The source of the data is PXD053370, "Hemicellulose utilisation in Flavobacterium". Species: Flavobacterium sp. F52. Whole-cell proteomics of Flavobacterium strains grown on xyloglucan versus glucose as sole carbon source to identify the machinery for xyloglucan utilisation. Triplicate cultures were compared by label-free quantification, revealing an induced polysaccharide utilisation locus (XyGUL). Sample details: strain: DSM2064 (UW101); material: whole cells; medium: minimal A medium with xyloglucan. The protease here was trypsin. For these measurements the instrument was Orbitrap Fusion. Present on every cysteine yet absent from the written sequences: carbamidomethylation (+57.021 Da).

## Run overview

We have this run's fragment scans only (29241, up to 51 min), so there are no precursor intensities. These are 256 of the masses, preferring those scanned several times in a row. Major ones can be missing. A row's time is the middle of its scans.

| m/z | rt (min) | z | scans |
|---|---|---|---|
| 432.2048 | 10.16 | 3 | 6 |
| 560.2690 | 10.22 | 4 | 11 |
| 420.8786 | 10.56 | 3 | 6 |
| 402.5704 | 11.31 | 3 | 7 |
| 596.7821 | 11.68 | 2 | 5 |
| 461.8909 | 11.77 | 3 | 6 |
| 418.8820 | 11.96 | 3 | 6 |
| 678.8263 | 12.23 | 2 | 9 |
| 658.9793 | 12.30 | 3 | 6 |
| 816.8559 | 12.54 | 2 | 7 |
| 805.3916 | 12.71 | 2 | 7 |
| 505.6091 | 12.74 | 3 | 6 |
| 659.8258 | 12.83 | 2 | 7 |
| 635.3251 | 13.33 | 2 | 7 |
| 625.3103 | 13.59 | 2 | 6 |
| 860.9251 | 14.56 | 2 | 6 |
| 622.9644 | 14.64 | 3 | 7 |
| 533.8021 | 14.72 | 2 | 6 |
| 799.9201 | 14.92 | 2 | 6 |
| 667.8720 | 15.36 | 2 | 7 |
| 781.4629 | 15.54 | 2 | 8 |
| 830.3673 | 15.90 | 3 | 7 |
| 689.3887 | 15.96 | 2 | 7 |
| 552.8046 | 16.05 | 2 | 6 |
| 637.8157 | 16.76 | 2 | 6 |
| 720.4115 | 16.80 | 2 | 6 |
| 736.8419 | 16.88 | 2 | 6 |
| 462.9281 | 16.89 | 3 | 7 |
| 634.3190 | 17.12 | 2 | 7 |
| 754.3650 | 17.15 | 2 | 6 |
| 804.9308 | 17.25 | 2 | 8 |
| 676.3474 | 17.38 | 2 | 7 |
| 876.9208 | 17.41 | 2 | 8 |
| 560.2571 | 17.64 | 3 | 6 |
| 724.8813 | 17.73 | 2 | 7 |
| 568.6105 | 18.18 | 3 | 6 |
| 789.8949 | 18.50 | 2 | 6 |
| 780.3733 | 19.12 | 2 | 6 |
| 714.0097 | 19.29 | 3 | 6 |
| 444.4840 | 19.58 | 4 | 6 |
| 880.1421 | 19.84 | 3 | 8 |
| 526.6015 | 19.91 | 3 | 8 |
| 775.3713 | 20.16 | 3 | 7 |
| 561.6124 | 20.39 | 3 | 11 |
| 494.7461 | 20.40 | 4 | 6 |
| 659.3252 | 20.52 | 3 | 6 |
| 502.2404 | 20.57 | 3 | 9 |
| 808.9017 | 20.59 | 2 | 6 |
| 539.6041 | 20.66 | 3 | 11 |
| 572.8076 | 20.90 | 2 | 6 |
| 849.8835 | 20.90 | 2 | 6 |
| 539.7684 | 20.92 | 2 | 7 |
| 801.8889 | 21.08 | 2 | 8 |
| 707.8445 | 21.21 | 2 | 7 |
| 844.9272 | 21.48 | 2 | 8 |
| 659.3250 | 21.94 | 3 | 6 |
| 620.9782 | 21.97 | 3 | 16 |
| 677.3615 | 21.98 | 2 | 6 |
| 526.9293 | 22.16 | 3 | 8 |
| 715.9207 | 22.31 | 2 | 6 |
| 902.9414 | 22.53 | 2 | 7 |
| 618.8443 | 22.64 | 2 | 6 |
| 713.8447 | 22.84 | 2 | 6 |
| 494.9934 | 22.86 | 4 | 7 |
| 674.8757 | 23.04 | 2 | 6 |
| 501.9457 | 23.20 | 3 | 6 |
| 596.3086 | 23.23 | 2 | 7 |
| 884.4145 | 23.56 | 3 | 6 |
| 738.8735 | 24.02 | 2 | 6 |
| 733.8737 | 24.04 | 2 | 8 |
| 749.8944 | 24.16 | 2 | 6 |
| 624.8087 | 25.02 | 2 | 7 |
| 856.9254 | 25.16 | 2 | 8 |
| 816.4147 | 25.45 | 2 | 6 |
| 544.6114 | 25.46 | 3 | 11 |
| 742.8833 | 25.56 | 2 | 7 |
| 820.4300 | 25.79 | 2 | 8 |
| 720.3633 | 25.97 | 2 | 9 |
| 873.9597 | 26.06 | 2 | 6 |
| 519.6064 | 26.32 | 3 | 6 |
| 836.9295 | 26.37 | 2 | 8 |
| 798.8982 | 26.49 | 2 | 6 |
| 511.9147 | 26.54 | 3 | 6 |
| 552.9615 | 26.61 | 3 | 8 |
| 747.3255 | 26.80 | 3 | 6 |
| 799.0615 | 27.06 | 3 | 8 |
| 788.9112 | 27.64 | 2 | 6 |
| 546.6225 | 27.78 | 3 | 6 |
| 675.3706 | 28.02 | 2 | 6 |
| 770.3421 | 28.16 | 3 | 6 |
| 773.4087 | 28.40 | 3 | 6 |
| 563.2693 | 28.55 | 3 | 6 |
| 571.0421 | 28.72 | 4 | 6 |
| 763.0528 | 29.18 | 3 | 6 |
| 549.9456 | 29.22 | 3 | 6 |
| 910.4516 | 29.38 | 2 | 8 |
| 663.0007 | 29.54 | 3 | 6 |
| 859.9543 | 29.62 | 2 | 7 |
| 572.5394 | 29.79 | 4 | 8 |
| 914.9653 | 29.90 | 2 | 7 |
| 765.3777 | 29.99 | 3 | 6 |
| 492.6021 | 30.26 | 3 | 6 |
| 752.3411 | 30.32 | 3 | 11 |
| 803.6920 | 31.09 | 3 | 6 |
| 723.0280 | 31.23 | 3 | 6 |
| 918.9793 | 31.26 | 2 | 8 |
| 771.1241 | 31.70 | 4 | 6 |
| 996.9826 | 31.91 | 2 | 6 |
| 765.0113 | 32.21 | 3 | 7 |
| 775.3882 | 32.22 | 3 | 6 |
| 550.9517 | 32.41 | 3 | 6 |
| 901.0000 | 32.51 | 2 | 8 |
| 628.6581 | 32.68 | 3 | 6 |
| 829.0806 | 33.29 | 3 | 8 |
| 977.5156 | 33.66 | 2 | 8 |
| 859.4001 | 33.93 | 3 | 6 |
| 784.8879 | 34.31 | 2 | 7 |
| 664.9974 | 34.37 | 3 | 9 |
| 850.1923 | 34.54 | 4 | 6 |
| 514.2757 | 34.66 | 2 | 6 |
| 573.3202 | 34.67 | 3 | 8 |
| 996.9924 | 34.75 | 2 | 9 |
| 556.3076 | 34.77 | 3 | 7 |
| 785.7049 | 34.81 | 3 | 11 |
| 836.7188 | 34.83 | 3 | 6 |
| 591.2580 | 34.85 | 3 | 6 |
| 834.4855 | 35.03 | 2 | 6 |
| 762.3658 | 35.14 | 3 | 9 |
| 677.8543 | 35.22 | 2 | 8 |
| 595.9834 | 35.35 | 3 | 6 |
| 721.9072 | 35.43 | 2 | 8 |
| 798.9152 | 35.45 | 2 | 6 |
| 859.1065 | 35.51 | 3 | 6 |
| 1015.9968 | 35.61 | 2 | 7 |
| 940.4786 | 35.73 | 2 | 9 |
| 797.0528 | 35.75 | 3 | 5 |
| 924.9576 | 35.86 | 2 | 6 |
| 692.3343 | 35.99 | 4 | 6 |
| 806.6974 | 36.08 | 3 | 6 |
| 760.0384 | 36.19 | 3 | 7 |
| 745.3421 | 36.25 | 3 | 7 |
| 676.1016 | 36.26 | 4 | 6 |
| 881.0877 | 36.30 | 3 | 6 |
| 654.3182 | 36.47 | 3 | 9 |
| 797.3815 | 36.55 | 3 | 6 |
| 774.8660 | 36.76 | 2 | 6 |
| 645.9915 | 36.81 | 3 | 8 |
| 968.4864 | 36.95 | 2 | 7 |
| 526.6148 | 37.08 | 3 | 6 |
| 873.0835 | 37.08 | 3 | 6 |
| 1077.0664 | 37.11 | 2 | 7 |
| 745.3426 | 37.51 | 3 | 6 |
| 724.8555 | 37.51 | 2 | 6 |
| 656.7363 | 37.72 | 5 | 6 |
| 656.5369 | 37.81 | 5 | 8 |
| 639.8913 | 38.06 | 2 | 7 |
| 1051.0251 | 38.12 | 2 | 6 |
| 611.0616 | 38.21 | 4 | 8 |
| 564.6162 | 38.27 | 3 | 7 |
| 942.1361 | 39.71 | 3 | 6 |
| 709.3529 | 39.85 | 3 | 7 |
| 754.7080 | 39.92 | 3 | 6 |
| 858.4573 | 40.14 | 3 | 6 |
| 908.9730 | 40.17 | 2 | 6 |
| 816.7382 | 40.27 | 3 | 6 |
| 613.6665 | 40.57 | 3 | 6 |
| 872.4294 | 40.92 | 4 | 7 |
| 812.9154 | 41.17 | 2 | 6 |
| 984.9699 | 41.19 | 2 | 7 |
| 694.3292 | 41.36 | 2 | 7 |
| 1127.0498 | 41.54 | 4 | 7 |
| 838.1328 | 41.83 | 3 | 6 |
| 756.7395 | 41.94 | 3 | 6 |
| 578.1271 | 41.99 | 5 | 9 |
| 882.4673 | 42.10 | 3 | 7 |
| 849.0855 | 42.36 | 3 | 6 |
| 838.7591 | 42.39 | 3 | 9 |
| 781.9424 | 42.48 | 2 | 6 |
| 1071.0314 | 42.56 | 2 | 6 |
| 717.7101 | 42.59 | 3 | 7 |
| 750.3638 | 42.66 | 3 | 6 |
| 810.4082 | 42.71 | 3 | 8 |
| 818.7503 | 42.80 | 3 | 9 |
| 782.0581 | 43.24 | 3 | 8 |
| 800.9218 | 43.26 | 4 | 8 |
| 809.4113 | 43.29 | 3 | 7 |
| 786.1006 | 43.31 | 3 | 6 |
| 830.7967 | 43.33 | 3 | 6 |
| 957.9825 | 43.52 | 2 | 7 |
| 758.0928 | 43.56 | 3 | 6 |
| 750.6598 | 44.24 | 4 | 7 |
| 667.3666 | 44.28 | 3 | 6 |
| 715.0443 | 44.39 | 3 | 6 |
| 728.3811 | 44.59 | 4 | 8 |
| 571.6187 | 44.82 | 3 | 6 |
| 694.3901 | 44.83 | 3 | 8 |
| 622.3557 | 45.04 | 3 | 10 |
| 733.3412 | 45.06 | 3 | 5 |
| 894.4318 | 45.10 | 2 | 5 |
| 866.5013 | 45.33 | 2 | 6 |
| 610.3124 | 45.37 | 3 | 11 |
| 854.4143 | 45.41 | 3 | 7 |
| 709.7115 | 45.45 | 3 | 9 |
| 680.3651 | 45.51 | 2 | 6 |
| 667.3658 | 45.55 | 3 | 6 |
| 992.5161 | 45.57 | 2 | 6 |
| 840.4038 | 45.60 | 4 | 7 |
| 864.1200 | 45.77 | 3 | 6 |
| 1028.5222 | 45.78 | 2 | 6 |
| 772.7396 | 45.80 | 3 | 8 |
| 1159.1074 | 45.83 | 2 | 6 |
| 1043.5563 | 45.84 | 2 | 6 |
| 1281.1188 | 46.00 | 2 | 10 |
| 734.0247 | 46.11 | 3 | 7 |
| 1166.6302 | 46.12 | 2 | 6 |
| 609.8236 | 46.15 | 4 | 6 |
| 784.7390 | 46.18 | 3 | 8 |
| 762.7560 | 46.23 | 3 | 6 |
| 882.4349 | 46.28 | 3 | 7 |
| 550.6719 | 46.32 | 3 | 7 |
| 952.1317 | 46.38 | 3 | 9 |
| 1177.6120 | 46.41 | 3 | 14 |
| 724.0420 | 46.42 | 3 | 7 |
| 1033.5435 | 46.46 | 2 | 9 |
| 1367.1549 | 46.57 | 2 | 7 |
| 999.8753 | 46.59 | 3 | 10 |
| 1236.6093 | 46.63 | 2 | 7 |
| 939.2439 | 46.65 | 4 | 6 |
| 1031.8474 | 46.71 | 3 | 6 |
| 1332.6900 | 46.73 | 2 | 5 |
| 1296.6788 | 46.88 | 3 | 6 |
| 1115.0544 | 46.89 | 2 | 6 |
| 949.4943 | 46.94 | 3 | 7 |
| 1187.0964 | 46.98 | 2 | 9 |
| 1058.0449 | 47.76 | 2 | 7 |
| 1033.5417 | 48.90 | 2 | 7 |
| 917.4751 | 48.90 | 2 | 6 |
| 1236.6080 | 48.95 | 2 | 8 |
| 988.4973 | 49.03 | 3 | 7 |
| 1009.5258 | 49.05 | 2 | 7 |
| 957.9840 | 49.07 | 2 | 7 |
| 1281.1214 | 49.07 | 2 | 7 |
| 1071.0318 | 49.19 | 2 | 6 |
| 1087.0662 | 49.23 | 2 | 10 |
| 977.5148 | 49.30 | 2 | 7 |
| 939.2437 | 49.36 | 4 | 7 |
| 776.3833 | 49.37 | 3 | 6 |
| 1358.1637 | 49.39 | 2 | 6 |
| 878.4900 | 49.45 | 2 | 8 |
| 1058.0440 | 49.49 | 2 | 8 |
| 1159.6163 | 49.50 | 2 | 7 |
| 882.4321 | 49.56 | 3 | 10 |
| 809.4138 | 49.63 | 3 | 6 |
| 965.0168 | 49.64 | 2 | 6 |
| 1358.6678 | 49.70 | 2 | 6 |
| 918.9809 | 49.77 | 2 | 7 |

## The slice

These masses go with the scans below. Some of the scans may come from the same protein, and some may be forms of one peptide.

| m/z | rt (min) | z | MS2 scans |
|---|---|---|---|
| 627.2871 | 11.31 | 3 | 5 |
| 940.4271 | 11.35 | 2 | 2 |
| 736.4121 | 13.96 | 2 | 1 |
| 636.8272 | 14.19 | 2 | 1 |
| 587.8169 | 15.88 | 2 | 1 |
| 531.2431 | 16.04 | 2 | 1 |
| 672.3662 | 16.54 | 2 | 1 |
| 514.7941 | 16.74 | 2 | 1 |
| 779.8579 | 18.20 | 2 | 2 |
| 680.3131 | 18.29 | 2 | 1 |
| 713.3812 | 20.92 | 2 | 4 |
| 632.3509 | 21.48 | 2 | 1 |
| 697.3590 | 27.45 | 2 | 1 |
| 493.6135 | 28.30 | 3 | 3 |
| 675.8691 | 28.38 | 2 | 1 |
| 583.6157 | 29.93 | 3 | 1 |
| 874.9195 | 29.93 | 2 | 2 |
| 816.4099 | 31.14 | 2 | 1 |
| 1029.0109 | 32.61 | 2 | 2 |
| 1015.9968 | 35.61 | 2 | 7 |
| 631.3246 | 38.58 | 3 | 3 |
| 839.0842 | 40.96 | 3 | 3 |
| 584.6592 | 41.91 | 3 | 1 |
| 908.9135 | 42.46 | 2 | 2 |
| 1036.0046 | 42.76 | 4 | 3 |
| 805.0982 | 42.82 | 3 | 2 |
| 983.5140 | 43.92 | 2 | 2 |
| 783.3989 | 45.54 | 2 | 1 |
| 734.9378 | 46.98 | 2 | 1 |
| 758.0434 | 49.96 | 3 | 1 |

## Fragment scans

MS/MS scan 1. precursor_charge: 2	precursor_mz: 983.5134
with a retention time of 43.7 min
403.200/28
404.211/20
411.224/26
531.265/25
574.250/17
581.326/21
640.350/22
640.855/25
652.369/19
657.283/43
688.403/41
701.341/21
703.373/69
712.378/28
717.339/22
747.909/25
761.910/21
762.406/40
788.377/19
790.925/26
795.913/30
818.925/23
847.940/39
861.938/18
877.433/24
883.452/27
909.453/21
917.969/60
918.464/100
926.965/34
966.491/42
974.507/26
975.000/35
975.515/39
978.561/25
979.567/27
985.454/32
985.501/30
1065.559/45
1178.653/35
Proposed peptide: SAIMQWGNVGGLVAGLYTK as its M+1 isotope [leaning] / SAIMQWGN[+0.9840]VGGLVAGLYTK [doubtful]
Source protein: Homoserine kinase (thrB, A0A444VUK1, Flavobacterium anhuiense), if the peptide is right
Explained peaks, taking the likeliest candidate: 411.224 [y3] | 581.326 [y5] | 652.369 [y6] | 978.561 [y10] | 403.200 [b4] | 531.265 [b5] | 717.339 [b6] | 974.507 [prec-17^2+] | 975.000 [prec-17^2+ isotope] | 979.567 [y10 isotope]

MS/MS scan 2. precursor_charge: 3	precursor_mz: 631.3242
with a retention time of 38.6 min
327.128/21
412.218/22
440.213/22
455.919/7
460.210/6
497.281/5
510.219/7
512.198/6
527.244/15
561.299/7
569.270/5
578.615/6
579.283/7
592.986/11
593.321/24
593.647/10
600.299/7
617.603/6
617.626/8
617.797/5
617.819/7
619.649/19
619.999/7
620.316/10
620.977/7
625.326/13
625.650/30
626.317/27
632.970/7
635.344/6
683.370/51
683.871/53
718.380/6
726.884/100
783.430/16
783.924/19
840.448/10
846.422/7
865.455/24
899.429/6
Proposed peptide: DPNISPFQKPTFITMR [fairly confident]
Source protein: DNA mismatch repair protein MutL (mutL, A0ABY0M0D0, Flavobacterium anhuiense)
Explained peaks: 865.455 [y7] | 497.281 [y8^2+] | 683.370 [y11^2+] | 726.884 [y12^2+] | 783.430 [y13^2+] | 840.448 [y14^2+] | 592.986 [y15^3+] | 327.128 [b3] | 440.213 [b4] | 527.244 [b5] | 899.429 [b8] | 718.380 [y12-17^2+] | 510.219 [b5-17] | 412.218 [a4] | 625.326 [prec-18^3+] | 625.650 [prec-17^3+] | 683.871 [y11^2+ isotope] | 783.924 [y13^2+ isotope]

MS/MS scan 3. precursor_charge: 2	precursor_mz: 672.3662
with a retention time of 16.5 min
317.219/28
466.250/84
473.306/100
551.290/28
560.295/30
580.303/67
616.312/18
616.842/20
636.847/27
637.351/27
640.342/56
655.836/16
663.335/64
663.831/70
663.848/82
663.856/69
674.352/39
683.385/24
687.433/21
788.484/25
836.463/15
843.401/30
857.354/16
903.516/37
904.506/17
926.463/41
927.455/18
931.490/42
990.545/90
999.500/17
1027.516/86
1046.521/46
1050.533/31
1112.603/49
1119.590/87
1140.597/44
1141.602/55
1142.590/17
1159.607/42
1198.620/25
Proposed peptide: ALIDNRNETIGK [confident]
Source protein: Threonine--tRNA ligase (thrS, A0ABY0M127, Flavobacterium anhuiense)
Explained peaks: 317.219 [y3] | 931.490 [y8] | 466.250 [y8^2+] | 1046.521 [y9] | 1159.607 [y10] | 580.303 [y10^2+] | 636.847 [y11^2+] | 683.385 [b6] | 926.463 [b8] | 1027.516 [b9] | 1140.597 [b10] | 1141.602 [y10-18] | 1142.590 [y10-17] | 1112.603 [a10] | 663.856 [prec-17^2+] | 637.351 [y11^2+ isotope]

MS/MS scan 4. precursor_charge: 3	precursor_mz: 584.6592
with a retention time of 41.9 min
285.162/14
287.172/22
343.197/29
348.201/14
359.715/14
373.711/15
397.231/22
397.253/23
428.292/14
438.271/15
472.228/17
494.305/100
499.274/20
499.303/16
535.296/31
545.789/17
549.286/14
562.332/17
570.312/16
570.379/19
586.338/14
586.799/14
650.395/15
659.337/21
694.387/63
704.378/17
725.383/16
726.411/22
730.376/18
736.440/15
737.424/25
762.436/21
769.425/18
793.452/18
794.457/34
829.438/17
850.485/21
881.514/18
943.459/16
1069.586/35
Proposed peptide: TQLIVEAFNELPHLK [fairly confident]
Explained peaks: 397.253 [y3] | 494.305 [y4] | 736.440 [y6] | 850.485 [y7] | 499.274 [y8^2+] | 343.197 [b3] | 359.715 [y6-18^2+] | 438.271 [b4-18] | 737.424 [b7-18] | 348.201 [internal-LPH]

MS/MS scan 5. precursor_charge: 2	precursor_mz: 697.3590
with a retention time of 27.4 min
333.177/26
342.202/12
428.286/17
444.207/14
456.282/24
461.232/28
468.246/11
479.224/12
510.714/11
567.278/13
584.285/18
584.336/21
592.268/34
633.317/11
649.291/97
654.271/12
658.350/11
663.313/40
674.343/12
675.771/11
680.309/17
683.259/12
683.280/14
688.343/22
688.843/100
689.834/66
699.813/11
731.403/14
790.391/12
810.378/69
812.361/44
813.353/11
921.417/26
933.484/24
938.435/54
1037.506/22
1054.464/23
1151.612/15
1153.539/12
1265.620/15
Proposed peptide: KDLVQFAMQGEK [confident]
Source protein: Homoserine kinase (thrB, A0A444VUK1, Flavobacterium anhuiense)
Explained peaks: 333.177 [y3] | 461.232 [y4] | 592.268 [y5] | 663.313 [y6] | 810.378 [y7] | 938.435 [y8] | 1037.506 [y9] | 1265.620 [y11] | 633.317 [y11^2+] | 456.282 [b4] | 584.336 [b5] | 731.403 [b6] | 933.484 [b8] | 444.207 [y4-17] | 921.417 [y8-17] | 567.278 [y10-17^2+] | 428.286 [a4] | 688.343 [prec-18^2+] | 688.843 [prec-17^2+]

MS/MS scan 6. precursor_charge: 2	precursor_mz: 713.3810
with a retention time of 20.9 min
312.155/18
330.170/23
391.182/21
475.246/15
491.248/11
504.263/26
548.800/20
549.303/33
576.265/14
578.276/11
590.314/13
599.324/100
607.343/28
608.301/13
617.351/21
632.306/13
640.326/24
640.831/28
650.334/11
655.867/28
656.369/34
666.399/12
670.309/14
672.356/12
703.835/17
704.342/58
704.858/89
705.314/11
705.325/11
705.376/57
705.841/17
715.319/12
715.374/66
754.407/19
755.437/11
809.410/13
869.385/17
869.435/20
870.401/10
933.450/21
Proposed peptide: DITVKDHILEDK [confident]
Source protein: Argininosuccinate lyase (argH, A0AAC9D488, Flavobacterium anhuiense)
Explained peaks: 391.182 [y3] | 504.263 [y4] | 617.351 [y5] | 754.407 [y6] | 869.435 [y7] | 548.800 [y9^2+] | 599.324 [y10^2+] | 655.867 [y11^2+] | 330.170 [b3] | 672.356 [b6] | 809.410 [b7] | 640.326 [b11^2+] | 590.314 [y10-18^2+] | 312.155 [b3-18] | 704.858 [prec-17^2+] | 640.831 [b11^2+ isotope] | 656.369 [y11^2+ isotope]

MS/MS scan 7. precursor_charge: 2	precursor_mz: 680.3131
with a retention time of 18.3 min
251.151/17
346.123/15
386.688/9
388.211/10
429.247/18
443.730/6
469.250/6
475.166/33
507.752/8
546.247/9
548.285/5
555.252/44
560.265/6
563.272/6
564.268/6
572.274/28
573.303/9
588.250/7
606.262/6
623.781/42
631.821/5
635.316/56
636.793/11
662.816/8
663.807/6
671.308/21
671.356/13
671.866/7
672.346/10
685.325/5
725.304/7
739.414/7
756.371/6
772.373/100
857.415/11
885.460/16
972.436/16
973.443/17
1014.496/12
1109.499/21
Proposed peptide: SEEEIHSELMR [confident]
Explained peaks: 548.285 [y4] | 635.316 [y5] | 772.373 [y6] | 386.688 [y6^2+] | 885.460 [y7] | 1014.496 [y8] | 507.752 [y8^2+] | 572.274 [y9^2+] | 636.793 [y10^2+] | 346.123 [b3] | 475.166 [b4] | 588.250 [b5] | 725.304 [b6] | 563.272 [y9-18^2+] | 671.308 [prec-18^2+] | 251.151 [internal-IH]

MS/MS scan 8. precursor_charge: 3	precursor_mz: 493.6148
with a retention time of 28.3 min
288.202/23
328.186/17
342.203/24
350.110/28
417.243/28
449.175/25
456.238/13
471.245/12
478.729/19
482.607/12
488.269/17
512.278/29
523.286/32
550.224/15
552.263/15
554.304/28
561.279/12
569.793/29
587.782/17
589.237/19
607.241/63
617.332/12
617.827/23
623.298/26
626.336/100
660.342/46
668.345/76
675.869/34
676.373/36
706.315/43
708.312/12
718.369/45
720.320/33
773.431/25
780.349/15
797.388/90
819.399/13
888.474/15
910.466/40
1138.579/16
Proposed peptide: KVLDLLENHEIR [confident]
Source protein: Threonine--tRNA ligase (thrS, A0ABY0M127, Flavobacterium anhuiense)
Explained peaks: 288.202 [y2] | 417.243 [y3] | 554.304 [y4] | 668.345 [y5] | 797.388 [y6] | 910.466 [y7] | 512.278 [y8^2+] | 1138.579 [y9] | 569.793 [y9^2+] | 626.336 [y10^2+] | 675.869 [y11^2+] | 561.279 [y9-17^2+] | 617.332 [y10-18^2+] | 617.827 [y10-17^2+] | 523.286 [b9-17^2+] | 328.186 [internal-VLD] | 342.203 [internal-LDL] | 471.245 [internal-DLLE] | 676.373 [y11^2+ isotope]

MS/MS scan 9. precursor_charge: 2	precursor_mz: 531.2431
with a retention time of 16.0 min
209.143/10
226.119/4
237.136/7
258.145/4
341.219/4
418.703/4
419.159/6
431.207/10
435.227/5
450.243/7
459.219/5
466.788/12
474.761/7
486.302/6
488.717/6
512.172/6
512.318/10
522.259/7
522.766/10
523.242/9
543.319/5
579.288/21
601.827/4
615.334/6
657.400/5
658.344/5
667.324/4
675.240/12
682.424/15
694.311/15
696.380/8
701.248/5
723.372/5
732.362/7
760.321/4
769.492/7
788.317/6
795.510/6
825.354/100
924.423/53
Proposed peptide: HVMDEFQR [confident]
Source protein: DNA mismatch repair protein MutL (mutL, A0ABY0M0D0, Flavobacterium anhuiense)
Explained peaks: 450.243 [y3] | 579.288 [y4] | 694.311 [y5] | 825.354 [y6] | 924.423 [y7] | 237.136 [b2] | 209.143 [a2]

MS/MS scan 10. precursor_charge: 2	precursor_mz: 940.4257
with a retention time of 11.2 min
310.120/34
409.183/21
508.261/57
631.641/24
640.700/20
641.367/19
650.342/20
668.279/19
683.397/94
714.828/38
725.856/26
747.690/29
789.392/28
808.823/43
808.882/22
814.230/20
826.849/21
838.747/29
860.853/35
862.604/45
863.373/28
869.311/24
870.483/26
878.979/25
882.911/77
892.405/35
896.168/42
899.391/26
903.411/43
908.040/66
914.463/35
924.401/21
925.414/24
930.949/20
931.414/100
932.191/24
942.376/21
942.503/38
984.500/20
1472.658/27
Proposed peptide: DHGVVSADDDADGKVHSR [fairly confident]
Explained peaks: 683.397 [y6] | 984.500 [y9] | 882.911 [y17^2+] | 310.120 [b3] | 409.183 [b4] | 508.261 [b5] | 931.414 [prec-18^2+]

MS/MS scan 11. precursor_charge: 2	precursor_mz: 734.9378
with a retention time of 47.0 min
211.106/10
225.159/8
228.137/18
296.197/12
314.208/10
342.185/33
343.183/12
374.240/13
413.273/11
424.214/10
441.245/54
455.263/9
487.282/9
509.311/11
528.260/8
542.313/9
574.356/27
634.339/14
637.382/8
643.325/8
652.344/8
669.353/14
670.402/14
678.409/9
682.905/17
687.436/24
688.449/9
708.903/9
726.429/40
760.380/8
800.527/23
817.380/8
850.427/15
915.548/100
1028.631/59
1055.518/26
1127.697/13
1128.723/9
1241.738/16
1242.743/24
Proposed peptide: NLNVLDIISLINK [confident]
Source protein: Leucine-rich repeat-containing protein (NU08_4541, A0A444VS38, Flavobacterium anhuiense)
Explained peaks: 374.240 [y3] | 574.356 [y5] | 687.436 [y6] | 800.527 [y7] | 915.548 [y8] | 1028.631 [y9] | 1127.697 [y10] | 1241.738 [y11] | 228.137 [b2] | 441.245 [b4] | 669.353 [b6] | 670.402 [y6-17] | 211.106 [b2-17] | 424.214 [b4-17] | 726.429 [prec-17^2+] | 296.197 [internal-IIS-18] | 314.208 [internal-IIS] | 1242.743 [y11 isotope]

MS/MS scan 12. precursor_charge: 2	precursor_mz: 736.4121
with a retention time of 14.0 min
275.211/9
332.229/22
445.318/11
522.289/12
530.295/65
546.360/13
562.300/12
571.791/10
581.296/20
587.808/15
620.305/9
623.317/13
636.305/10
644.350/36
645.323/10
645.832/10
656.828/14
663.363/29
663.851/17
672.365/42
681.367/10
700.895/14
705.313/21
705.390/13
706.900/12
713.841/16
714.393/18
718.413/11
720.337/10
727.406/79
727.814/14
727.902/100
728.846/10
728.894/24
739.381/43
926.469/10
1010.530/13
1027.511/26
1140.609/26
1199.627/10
Against scan 3, this peptide measures about 128.09 Da heavier. Recurring here: that scan's b8, b9 and b10. Shifted by that mass, divided by the ion's charge: scan 3's y3 to 445.318 (y4 here), y8^2+ to 530.295 (y9^2+ here), y10^2+ to 644.350 (y11^2+ here), y11^2+ to 700.895 (y12^2+ here).
Proposed peptide: ALIDNRNETIGKK [confident]
Source protein: Threonine--tRNA ligase (thrS, A0ABY0M127, Flavobacterium anhuiense)
Explained peaks: 275.211 [y2] | 332.229 [y3] | 445.318 [y4] | 546.360 [y5] | 530.295 [y9^2+] | 587.808 [y10^2+] | 644.350 [y11^2+] | 700.895 [y12^2+] | 926.469 [b8] | 1027.511 [b9] | 1140.609 [b10] | 663.363 [b12^2+] | 562.300 [b10-17^2+] | 727.406 [prec-18^2+] | 727.902 [prec-17^2+]

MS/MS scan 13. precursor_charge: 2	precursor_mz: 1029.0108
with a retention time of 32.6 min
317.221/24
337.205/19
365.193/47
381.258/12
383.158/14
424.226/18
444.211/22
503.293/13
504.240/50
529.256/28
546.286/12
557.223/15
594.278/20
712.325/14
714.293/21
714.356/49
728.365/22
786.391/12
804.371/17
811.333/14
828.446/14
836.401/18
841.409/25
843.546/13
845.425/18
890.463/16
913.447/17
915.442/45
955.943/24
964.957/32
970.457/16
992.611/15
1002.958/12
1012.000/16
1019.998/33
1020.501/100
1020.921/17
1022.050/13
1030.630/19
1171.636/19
Proposed peptide: NIHSVYQQFVHTVENNK [fairly confident]
Source protein: Putative lipoprotein (NU08_0078, A0A444W411, Flavobacterium anhuiense)
Explained peaks: 504.240 [y4] | 841.409 [y7] | 915.442 [y15^2+] | 365.193 [b3] | 714.356 [b6] | 970.457 [b8] | 955.943 [b16^2+] | 1019.998 [prec-18^2+] | 1020.501 [prec-17^2+]

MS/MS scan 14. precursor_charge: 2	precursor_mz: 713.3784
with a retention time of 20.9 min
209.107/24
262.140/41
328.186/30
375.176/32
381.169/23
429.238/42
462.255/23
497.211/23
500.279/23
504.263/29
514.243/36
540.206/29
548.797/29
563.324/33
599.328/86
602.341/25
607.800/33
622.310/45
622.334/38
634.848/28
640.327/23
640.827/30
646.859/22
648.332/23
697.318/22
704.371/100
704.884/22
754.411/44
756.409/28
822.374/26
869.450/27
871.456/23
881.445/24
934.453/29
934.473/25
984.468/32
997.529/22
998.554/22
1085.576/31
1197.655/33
Same precursor as scan 6 and at about the same time. Shared peaks include that scan's b11^2+, y4, y6, y7, y9^2+ and y10^2+.
Proposed peptide: DITVKDHILEDK [confident]
Source protein: Argininosuccinate lyase (argH, A0AAC9D488, Flavobacterium anhuiense)
Explained peaks: 262.140 [y2] | 504.263 [y4] | 754.411 [y6] | 869.450 [y7] | 997.529 [y8] | 548.797 [y9^2+] | 1197.655 [y10] | 599.328 [y10^2+] | 429.238 [b4] | 640.327 [b11^2+] | 646.859 [y11-18^2+] | 704.371 [prec-18^2+] | 704.884 [prec-17^2+] | 640.827 [b11^2+ isotope]

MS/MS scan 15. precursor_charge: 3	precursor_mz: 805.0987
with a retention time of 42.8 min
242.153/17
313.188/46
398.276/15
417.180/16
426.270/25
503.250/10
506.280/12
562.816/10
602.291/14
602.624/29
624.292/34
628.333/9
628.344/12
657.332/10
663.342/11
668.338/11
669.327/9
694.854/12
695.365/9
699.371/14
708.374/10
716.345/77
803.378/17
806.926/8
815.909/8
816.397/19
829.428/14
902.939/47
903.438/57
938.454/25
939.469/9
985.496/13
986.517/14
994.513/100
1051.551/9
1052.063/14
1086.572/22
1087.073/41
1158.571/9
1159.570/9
Proposed peptide: IQALPYEITLITNNLPSGYHR [fairly confident]
Source protein: Argininosuccinate lyase (argH, A0AAC9D488, Flavobacterium anhuiense)
Explained peaks: 716.345 [y6] | 829.428 [y7] | 1158.571 [y10] | 994.513 [y17^2+] | 1086.572 [y19^2+] | 242.153 [b2] | 313.188 [b3] | 426.270 [b4] | 985.496 [y17-18^2+] | 398.276 [a4] | 503.250 [internal-LPYE] | 1087.073 [y19^2+ isotope] | 1159.570 [y10 isotope]

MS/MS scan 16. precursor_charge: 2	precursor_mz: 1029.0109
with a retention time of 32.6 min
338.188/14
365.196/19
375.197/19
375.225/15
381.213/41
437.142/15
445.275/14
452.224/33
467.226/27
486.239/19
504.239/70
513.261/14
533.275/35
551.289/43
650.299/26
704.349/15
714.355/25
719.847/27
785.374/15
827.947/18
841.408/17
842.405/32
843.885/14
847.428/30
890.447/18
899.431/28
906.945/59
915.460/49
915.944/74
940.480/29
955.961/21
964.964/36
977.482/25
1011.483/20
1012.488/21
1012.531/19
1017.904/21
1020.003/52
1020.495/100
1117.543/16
The same precursor as scan 13 and at about the same time. The peaks in common include scan 13's b3, b6, b16^2+, y4, y7 and y15^2+.
Proposed peptide: NIHSVYQQFVHTVENNK [confident]
Source protein: Putative lipoprotein (NU08_0078, A0A444W411, Flavobacterium anhuiense)
Explained peaks: 375.197 [y3] | 504.239 [y4] | 704.349 [y6] | 841.408 [y7] | 940.480 [y8] | 915.460 [y15^2+] | 365.196 [b3] | 452.224 [b4] | 551.289 [b5] | 714.355 [b6] | 842.405 [b7] | 1117.543 [b9] | 955.961 [b16^2+] | 486.239 [y4-18] | 906.945 [y15-17^2+] | 533.275 [b5-18] | 1020.003 [prec-18^2+] | 1020.495 [prec-17^2+] | 467.226 [internal-HTVE]

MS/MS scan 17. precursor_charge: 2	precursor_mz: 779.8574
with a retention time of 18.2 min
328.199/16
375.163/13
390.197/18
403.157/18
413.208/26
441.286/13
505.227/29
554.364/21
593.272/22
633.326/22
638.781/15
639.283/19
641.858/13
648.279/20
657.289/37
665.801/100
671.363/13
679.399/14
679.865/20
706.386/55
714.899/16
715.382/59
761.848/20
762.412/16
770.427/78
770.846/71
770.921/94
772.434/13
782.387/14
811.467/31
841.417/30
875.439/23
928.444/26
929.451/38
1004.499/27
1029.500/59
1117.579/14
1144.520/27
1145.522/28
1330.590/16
Proposed peptide: EVWDTSSNNLHEK [confident]
Source protein: Leucine-rich repeat-containing protein (NU08_4541, A0A444VS38, Flavobacterium anhuiense)
Explained peaks: 413.208 [y3] | 841.417 [y7] | 928.444 [y8] | 1029.500 [y9] | 1144.520 [y10] | 1330.590 [y11] | 665.801 [y11^2+] | 657.289 [y11-17^2+] | 770.846 [prec-18^2+] | 403.157 [internal-WDT] | 1145.522 [y10 isotope]
Likely also present: KAQILQEIKDNEK [z=2] - 328.199 [b3] | 390.197 [y3] | 554.364 [b5] | 811.467 [b7] | 875.439 [y7]

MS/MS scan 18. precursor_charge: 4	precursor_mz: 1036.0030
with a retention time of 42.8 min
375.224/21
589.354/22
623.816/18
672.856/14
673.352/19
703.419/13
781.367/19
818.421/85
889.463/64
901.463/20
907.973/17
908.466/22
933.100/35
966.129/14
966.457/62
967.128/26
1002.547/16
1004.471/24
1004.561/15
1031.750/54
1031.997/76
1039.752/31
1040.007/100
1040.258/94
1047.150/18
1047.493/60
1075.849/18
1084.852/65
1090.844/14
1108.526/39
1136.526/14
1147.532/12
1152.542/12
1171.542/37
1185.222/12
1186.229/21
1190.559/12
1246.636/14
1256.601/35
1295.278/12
Proposed peptide: unassigned

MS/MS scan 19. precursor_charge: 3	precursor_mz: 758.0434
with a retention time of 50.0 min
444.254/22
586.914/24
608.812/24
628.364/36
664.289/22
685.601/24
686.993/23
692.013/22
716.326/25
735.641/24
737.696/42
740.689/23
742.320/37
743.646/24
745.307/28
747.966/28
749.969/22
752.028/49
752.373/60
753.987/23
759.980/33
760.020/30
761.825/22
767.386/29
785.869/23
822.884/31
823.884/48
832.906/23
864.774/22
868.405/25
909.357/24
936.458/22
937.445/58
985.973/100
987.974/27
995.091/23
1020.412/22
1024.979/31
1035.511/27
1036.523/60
Proposed peptide: TTVVNLTQHSYFNLSGDFTK [fairly confident]
Explained peaks: 767.386 [y7] | 822.884 [y14^2+] | 936.458 [y16^2+] | 985.973 [y17^2+] | 1035.511 [y18^2+] | 628.364 [b6] | 752.028 [prec-18^3+] | 752.373 [prec-17^3+]

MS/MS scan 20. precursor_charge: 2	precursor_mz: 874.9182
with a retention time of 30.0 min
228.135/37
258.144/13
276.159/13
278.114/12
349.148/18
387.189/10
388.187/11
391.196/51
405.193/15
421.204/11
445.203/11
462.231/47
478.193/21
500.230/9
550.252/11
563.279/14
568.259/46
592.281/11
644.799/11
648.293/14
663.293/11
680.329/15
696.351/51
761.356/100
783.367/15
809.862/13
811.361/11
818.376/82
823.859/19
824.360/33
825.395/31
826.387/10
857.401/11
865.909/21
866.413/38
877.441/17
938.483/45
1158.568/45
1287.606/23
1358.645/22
Proposed peptide: INYAEGYLEKYEEK [confident]
Explained peaks: 276.159 [y2] | 405.193 [y3] | 568.259 [y4] | 696.351 [y5] | 825.395 [y6] | 938.483 [y7] | 1158.568 [y9] | 1287.606 [y10] | 1358.645 [y11] | 761.356 [y12^2+] | 818.376 [y13^2+] | 228.135 [b2] | 391.196 [b3] | 462.231 [b4] | 648.293 [b6] | 811.361 [b7] | 258.144 [y2-18] | 387.189 [y3-18] | 550.252 [y4-18] | 809.862 [y13-17^2+] | 445.203 [b4-17] | 783.367 [a7] | 865.909 [prec-18^2+] | 866.413 [prec-17^2+] | 278.114 [internal-NY] | 349.148 [internal-NYA] | 421.204 [internal-EKY] | 478.193 [internal-NYAE]

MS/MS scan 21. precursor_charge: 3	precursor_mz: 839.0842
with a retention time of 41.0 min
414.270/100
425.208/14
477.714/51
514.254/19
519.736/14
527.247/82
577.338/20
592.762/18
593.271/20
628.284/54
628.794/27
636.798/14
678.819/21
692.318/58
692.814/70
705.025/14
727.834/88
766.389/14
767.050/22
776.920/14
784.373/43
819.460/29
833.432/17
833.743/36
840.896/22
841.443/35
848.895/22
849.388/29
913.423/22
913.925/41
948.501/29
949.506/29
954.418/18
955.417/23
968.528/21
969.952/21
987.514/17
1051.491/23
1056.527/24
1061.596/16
Proposed peptide: AFWHSTSHVMAQALEELYPGIK [confident]
Source protein: Threonine--tRNA ligase (thrS, A0ABY0M127, Flavobacterium anhuiense)
Explained peaks: 414.270 [y4] | 577.338 [y5] | 819.460 [y7] | 948.501 [y8] | 1061.596 [y9] | 987.514 [y18^2+] | 954.418 [b8] | 477.714 [b8^2+] | 527.247 [b9^2+] | 592.762 [b10^2+] | 628.284 [b11^2+] | 692.318 [b12^2+] | 727.834 [b13^2+] | 784.373 [b14^2+] | 848.895 [b15^2+] | 913.423 [b16^2+] | 969.952 [b17^2+] | 1051.491 [b18^2+] | 841.443 [y15-17^2+] | 692.814 [b12^2+ isotope] | 913.925 [b16^2+ isotope] | 949.506 [y8 isotope]

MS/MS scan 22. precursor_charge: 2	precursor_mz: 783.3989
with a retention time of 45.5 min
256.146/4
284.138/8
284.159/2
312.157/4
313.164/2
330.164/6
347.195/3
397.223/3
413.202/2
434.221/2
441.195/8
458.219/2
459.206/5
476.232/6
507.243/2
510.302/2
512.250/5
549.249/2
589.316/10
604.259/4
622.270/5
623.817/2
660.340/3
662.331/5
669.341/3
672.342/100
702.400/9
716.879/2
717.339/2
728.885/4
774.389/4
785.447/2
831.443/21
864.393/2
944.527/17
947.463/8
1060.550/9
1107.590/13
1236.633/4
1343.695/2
Proposed peptide: DLTEYLELLEEAK [confident]
Source protein: Threonine--tRNA ligase (thrS, A0ABY0M127, Flavobacterium anhuiense)
Explained peaks: 347.195 [y3] | 476.232 [y4] | 589.316 [y5] | 702.400 [y6] | 831.443 [y7] | 944.527 [y8] | 1107.590 [y9] | 1236.633 [y10] | 669.341 [y11^2+] | 330.164 [b3] | 459.206 [b4] | 622.270 [b5] | 864.393 [b7] | 458.219 [y4-18] | 660.340 [y11-18^2+] | 716.879 [y12-18^2+] | 312.157 [b3-18] | 441.195 [b4-18] | 604.259 [b5-18] | 717.339 [b6-18] | 774.389 [prec-18^2+] | 507.243 [internal-LTEY]

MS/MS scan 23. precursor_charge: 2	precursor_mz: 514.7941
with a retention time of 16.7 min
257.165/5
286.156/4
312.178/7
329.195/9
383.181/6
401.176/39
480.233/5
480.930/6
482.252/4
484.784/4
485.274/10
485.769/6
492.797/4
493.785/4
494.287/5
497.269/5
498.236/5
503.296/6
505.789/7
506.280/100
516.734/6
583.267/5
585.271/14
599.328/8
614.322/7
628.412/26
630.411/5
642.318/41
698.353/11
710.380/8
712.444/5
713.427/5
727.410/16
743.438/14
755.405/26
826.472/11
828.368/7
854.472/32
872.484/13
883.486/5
Proposed peptide: REDLQIVR [confident]
Source protein: L-threonine dehydratase (ilvA, A0AAC9D1E6, Flavobacterium anhuiense)
Explained peaks: 628.412 [y5] | 743.438 [y6] | 872.484 [y7] | 286.156 [b2] | 401.176 [b3] | 642.318 [b5] | 755.405 [b6] | 854.472 [b7] | 257.165 [y2-17] | 614.322 [a5] | 727.410 [a6] | 826.472 [a7] | 505.789 [prec-18^2+] | 506.280 [prec-17^2+]

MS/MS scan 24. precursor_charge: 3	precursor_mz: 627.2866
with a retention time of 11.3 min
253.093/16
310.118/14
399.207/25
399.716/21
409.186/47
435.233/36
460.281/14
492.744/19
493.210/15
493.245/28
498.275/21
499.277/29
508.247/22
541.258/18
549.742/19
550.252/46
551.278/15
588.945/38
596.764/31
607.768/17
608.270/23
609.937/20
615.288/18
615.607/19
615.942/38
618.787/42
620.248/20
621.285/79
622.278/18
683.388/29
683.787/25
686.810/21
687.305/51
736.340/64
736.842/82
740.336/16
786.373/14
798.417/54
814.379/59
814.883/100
Same neutral mass as scan 10, in a different charge state and at about the same time. Shared peaks include that scan's b3, b4 and y6.
Proposed peptide: DHGVVSADDDADGKVHSR [confident]
Explained peaks: 399.207 [y3] | 498.275 [y4] | 683.388 [y6] | 798.417 [y7] | 399.716 [y7^2+] | 435.233 [y8^2+] | 492.744 [y9^2+] | 550.252 [y10^2+] | 607.768 [y11^2+] | 686.810 [y13^2+] | 736.340 [y14^2+] | 814.379 [y16^2+] | 588.945 [y17^3+] | 253.093 [b2] | 310.118 [b3] | 409.186 [b4] | 508.247 [b5] | 541.258 [y10-18^2+] | 621.285 [prec-18^3+] | 608.270 [y11^2+ isotope] | 736.842 [y14^2+ isotope] | 814.883 [y16^2+ isotope]

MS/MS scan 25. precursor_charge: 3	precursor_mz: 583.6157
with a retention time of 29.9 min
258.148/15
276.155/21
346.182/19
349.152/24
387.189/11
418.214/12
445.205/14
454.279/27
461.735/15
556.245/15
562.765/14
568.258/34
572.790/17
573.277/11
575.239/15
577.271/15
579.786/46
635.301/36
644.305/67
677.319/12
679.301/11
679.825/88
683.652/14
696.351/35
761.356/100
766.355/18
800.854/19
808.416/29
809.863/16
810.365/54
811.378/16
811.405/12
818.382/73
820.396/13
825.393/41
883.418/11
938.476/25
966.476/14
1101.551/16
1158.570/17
The same neutral mass as scan 20, in a different charge state and at about the same time. The peaks in common include that scan's y2, y4, y5, y6, y7, y9, y12^2+ and y13^2+.
Proposed peptide: INYAEGYLEKYEEK [confident]
Explained peaks: 276.155 [y2] | 568.258 [y4] | 696.351 [y5] | 825.393 [y6] | 938.476 [y7] | 1101.551 [y8] | 1158.570 [y9] | 579.786 [y9^2+] | 644.305 [y10^2+] | 679.825 [y11^2+] | 761.356 [y12^2+] | 818.382 [y13^2+] | 258.148 [y2-18] | 387.189 [y3-18] | 635.301 [y10-18^2+] | 809.863 [y13-17^2+] | 445.205 [b4-17] | 349.152 [internal-NYA]

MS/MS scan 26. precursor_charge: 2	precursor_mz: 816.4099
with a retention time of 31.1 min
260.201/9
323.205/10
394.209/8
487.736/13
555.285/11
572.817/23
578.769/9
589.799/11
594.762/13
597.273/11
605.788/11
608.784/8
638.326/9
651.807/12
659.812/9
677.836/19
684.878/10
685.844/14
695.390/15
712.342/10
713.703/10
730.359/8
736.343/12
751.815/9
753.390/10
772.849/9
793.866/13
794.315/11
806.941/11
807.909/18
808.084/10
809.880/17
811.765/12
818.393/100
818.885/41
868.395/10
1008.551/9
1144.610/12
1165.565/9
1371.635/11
Proposed peptide: NMLEHTSGLGNFAIK [tentative]
Explained peaks: 260.201 [y2] | 1144.610 [y11] | 572.817 [y11^2+] | 684.878 [y13-18^2+] | 807.909 [prec-17^2+]

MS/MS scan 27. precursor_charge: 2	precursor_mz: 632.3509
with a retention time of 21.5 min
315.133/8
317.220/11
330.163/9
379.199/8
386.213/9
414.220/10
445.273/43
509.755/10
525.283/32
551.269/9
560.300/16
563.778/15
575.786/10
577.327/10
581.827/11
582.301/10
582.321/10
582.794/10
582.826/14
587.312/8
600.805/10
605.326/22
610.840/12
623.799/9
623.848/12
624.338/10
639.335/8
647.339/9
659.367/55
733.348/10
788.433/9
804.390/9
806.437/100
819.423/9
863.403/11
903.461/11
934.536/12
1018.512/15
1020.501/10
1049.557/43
Proposed peptide: TIDKFVDGAAVK [confident]
Source protein: L-threonine dehydratase (ilvA, A0AAC9D1E6, Flavobacterium anhuiense)
Explained peaks: 317.220 [y3] | 445.273 [y5] | 560.300 [y6] | 659.367 [y7] | 806.437 [y8] | 934.536 [y9] | 1049.557 [y10] | 525.283 [y10^2+] | 581.827 [y11^2+] | 330.163 [b3] | 605.326 [b5] | 819.423 [b7] | 1018.512 [b10] | 509.755 [b10^2+] | 788.433 [y8-18] | 587.312 [b5-18] | 577.327 [a5]

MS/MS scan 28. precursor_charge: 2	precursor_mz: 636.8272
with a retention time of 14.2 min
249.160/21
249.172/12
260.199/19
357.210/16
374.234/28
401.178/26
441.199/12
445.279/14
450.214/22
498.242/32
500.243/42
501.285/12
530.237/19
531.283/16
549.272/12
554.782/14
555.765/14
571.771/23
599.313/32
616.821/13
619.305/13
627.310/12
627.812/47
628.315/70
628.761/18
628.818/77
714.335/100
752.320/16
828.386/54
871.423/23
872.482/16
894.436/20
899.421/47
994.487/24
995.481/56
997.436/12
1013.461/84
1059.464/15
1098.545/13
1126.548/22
Proposed peptide: REDVVDNANIK [confident]
Explained peaks: 260.199 [y2] | 445.279 [y4] | 872.482 [y8] | 401.178 [b3] | 500.243 [b4] | 599.313 [b5] | 714.335 [b6] | 828.386 [b7] | 899.421 [b8] | 450.214 [b8^2+] | 1013.461 [b9] | 1126.548 [b10] | 357.210 [y3-17] | 1098.545 [y10-18] | 871.423 [a8] | 628.315 [prec-17^2+] | 628.818 [prec-17^2+ isotope]

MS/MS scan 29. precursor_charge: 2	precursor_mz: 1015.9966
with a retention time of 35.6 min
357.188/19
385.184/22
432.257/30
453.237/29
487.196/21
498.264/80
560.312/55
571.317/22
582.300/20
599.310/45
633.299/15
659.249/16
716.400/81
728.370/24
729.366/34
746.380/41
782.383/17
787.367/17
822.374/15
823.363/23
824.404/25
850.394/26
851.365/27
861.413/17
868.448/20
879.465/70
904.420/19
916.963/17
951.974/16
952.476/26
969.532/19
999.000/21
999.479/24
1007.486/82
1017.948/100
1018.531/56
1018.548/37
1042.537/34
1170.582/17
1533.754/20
Proposed peptide: GAAGQITFDQYYGVQSVAR [confident]
Explained peaks: 432.257 [y4] | 560.312 [y5] | 716.400 [y7] | 879.465 [y8] | 1042.537 [y9] | 1170.582 [y10] | 1533.754 [y13] | 951.974 [y17^2+] | 385.184 [b5] | 498.264 [b6] | 599.310 [b7] | 746.380 [b8] | 861.413 [b9] | 728.370 [b8-18] | 729.366 [b8-17] | 357.188 [a5] | 571.317 [a7] | 1007.486 [prec-17^2+] | 952.476 [y17^2+ isotope]

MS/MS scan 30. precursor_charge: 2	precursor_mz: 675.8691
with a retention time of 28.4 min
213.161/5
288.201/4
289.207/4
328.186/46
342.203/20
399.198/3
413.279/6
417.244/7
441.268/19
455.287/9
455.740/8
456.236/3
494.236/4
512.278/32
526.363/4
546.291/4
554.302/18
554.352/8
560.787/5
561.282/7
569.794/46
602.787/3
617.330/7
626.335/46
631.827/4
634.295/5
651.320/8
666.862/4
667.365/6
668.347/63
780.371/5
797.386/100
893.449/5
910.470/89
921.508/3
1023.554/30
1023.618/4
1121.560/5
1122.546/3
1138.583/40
Against scan 8, this peptide measures about 128.10 Da lighter. Shared peaks include scan 8's y4, y5, y6, y7, y8^2+, y9, y9^2+ and y10^2+.
Proposed peptide: VLDLLENHEIR [confident]
Source protein: Threonine--tRNA ligase (thrS, A0ABY0M127, Flavobacterium anhuiense)
Explained peaks: 288.201 [y2] | 417.244 [y3] | 554.302 [y4] | 668.347 [y5] | 797.386 [y6] | 399.198 [y6^2+] | 910.470 [y7] | 455.740 [y7^2+] | 1023.554 [y8] | 512.278 [y8^2+] | 1138.583 [y9] | 569.794 [y9^2+] | 626.335 [y10^2+] | 213.161 [b2] | 328.186 [b3] | 441.268 [b4] | 554.352 [b5] | 651.320 [y5-17] | 780.371 [y6-17] | 893.449 [y7-17] | 1121.560 [y9-17] | 560.787 [y9-18^2+] | 561.282 [y9-17^2+] | 617.330 [y10-18^2+] | 666.862 [prec-18^2+] | 667.365 [prec-17^2+] | 342.203 [internal-LDL] | 455.287 [internal-LDLL] | 494.236 [internal-LENH]

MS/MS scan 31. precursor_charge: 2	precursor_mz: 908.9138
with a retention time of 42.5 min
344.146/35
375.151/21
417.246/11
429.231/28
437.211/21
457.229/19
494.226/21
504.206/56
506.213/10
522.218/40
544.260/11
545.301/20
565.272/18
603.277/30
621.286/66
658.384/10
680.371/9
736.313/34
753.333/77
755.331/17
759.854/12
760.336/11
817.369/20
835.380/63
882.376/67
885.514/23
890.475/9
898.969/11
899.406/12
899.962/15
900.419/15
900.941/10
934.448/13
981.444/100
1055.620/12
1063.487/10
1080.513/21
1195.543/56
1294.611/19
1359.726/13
Proposed peptide: no confident match
Seems to contain ions of: GTDTFVDVVEGMQFDR [z=2] - 375.151 [b4] | 437.211 [y3] | 522.218 [b5] | 565.272 [y4] | 621.286 [b6] | 736.313 [b7] | 753.333 [y6] | 835.380 [b8] | 882.376 [y7] | 934.448 [b9] | 981.444 [y8] | 1080.513 [y9] | 1195.543 [y10] | 1294.611 [y11]

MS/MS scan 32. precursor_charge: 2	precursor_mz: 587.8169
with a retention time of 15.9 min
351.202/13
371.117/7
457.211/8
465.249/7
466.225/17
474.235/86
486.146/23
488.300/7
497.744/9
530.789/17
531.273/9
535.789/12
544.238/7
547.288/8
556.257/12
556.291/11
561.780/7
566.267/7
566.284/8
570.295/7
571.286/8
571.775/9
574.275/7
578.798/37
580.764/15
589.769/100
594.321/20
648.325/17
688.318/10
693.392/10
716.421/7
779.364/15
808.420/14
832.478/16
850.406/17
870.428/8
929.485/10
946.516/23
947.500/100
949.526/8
Proposed peptide: NIDDTKEVLK [fairly confident]
Explained peaks: 488.300 [y4] | 832.478 [y7] | 947.500 [y8] | 530.789 [y9^2+] | 929.485 [y8-18] | 465.249 [y8-18^2+]

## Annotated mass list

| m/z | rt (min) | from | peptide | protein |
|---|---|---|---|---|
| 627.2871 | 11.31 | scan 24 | DHGVVSADDDADGKVHSR | - |
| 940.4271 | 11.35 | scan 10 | DHGVVSADDDADGKVHSR | - |
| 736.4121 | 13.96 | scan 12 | ALIDNRNETIGKK | thrS |
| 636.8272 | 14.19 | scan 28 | REDVVDNANIK | - |
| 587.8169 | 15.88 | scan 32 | NIDDTKEVLK | - |
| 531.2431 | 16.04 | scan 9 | HVMDEFQR | mutL |
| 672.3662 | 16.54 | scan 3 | ALIDNRNETIGK | thrS |
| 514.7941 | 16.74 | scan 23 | REDLQIVR | ilvA |
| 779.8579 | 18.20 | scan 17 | EVWDTSSNNLHEK | Leucine-rich repeat-containing protein (A0A444VS38) |
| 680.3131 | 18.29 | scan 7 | SEEEIHSELMR | - |
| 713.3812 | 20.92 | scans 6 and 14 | DITVKDHILEDK | argH |
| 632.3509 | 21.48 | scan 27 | TIDKFVDGAAVK | ilvA |
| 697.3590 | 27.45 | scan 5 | KDLVQFAMQGEK | thrB |
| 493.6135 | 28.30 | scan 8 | KVLDLLENHEIR | thrS |
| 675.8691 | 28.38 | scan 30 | VLDLLENHEIR | thrS |
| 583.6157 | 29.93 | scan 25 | INYAEGYLEKYEEK | - |
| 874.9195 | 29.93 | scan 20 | INYAEGYLEKYEEK | - |
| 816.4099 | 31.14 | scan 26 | NMLEHTSGLGNFAIK (uncertain) | - |
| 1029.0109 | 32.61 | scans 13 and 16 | NIHSVYQQFVHTVENNK | Putative lipoprotein (A0A444W411) |
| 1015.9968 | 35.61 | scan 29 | GAAGQITFDQYYGVQSVAR | - |
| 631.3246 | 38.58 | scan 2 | DPNISPFQKPTFITMR | mutL |
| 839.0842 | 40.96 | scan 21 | AFWHSTSHVMAQALEELYPGIK | thrS |
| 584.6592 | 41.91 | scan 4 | TQLIVEAFNELPHLK | - |
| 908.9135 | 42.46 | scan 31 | unassigned | - |
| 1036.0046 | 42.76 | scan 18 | unassigned | - |
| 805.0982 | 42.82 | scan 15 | IQALPYEITLITNNLPSGYHR | argH |
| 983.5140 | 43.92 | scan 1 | SAIMQWGNVGGLVAGLYTK as its M+1 isotope (uncertain) | thrB, if the peptide is right |
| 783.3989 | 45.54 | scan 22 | DLTEYLELLEEAK | thrS |
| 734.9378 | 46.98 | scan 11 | NLNVLDIISLINK | Leucine-rich repeat-containing protein (A0A444VS38) |
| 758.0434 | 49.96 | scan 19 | TTVVNLTQHSYFNLSGDFTK | - |

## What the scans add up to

- Scans 2 and 9: 2 peptides of DNA mismatch repair protein MutL (mutL, A0ABY0M0D0, Flavobacterium anhuiense). These scans cover residues 171-178 and 625-640 of its 650 residues.
- Scans 3, 8, 12, 21, 22 and 30: 6 peptides of Threonine--tRNA ligase (thrS, A0ABY0M127, Flavobacterium anhuiense). These scans cover residues 70-91, 225-237 and 562-586 of its 648 residues.
- Scans 6, 14 and 15: 2 peptides of Argininosuccinate lyase (argH, A0AAC9D488, Flavobacterium anhuiense). These scans cover residues 299-319 and 348-359 of its 426 residues.
- Scans 11 and 17: 2 peptides of Leucine-rich repeat-containing protein (NU08_4541, A0A444VS38, Flavobacterium anhuiense). These scans cover residues 1856-1868 and 2090-2102 of its 2323 residues.
- Scans 23 and 27: 2 peptides of L-threonine dehydratase (ilvA, A0AAC9D1E6, Flavobacterium anhuiense). These scans cover residues 48-55 and 234-245 of its 421 residues.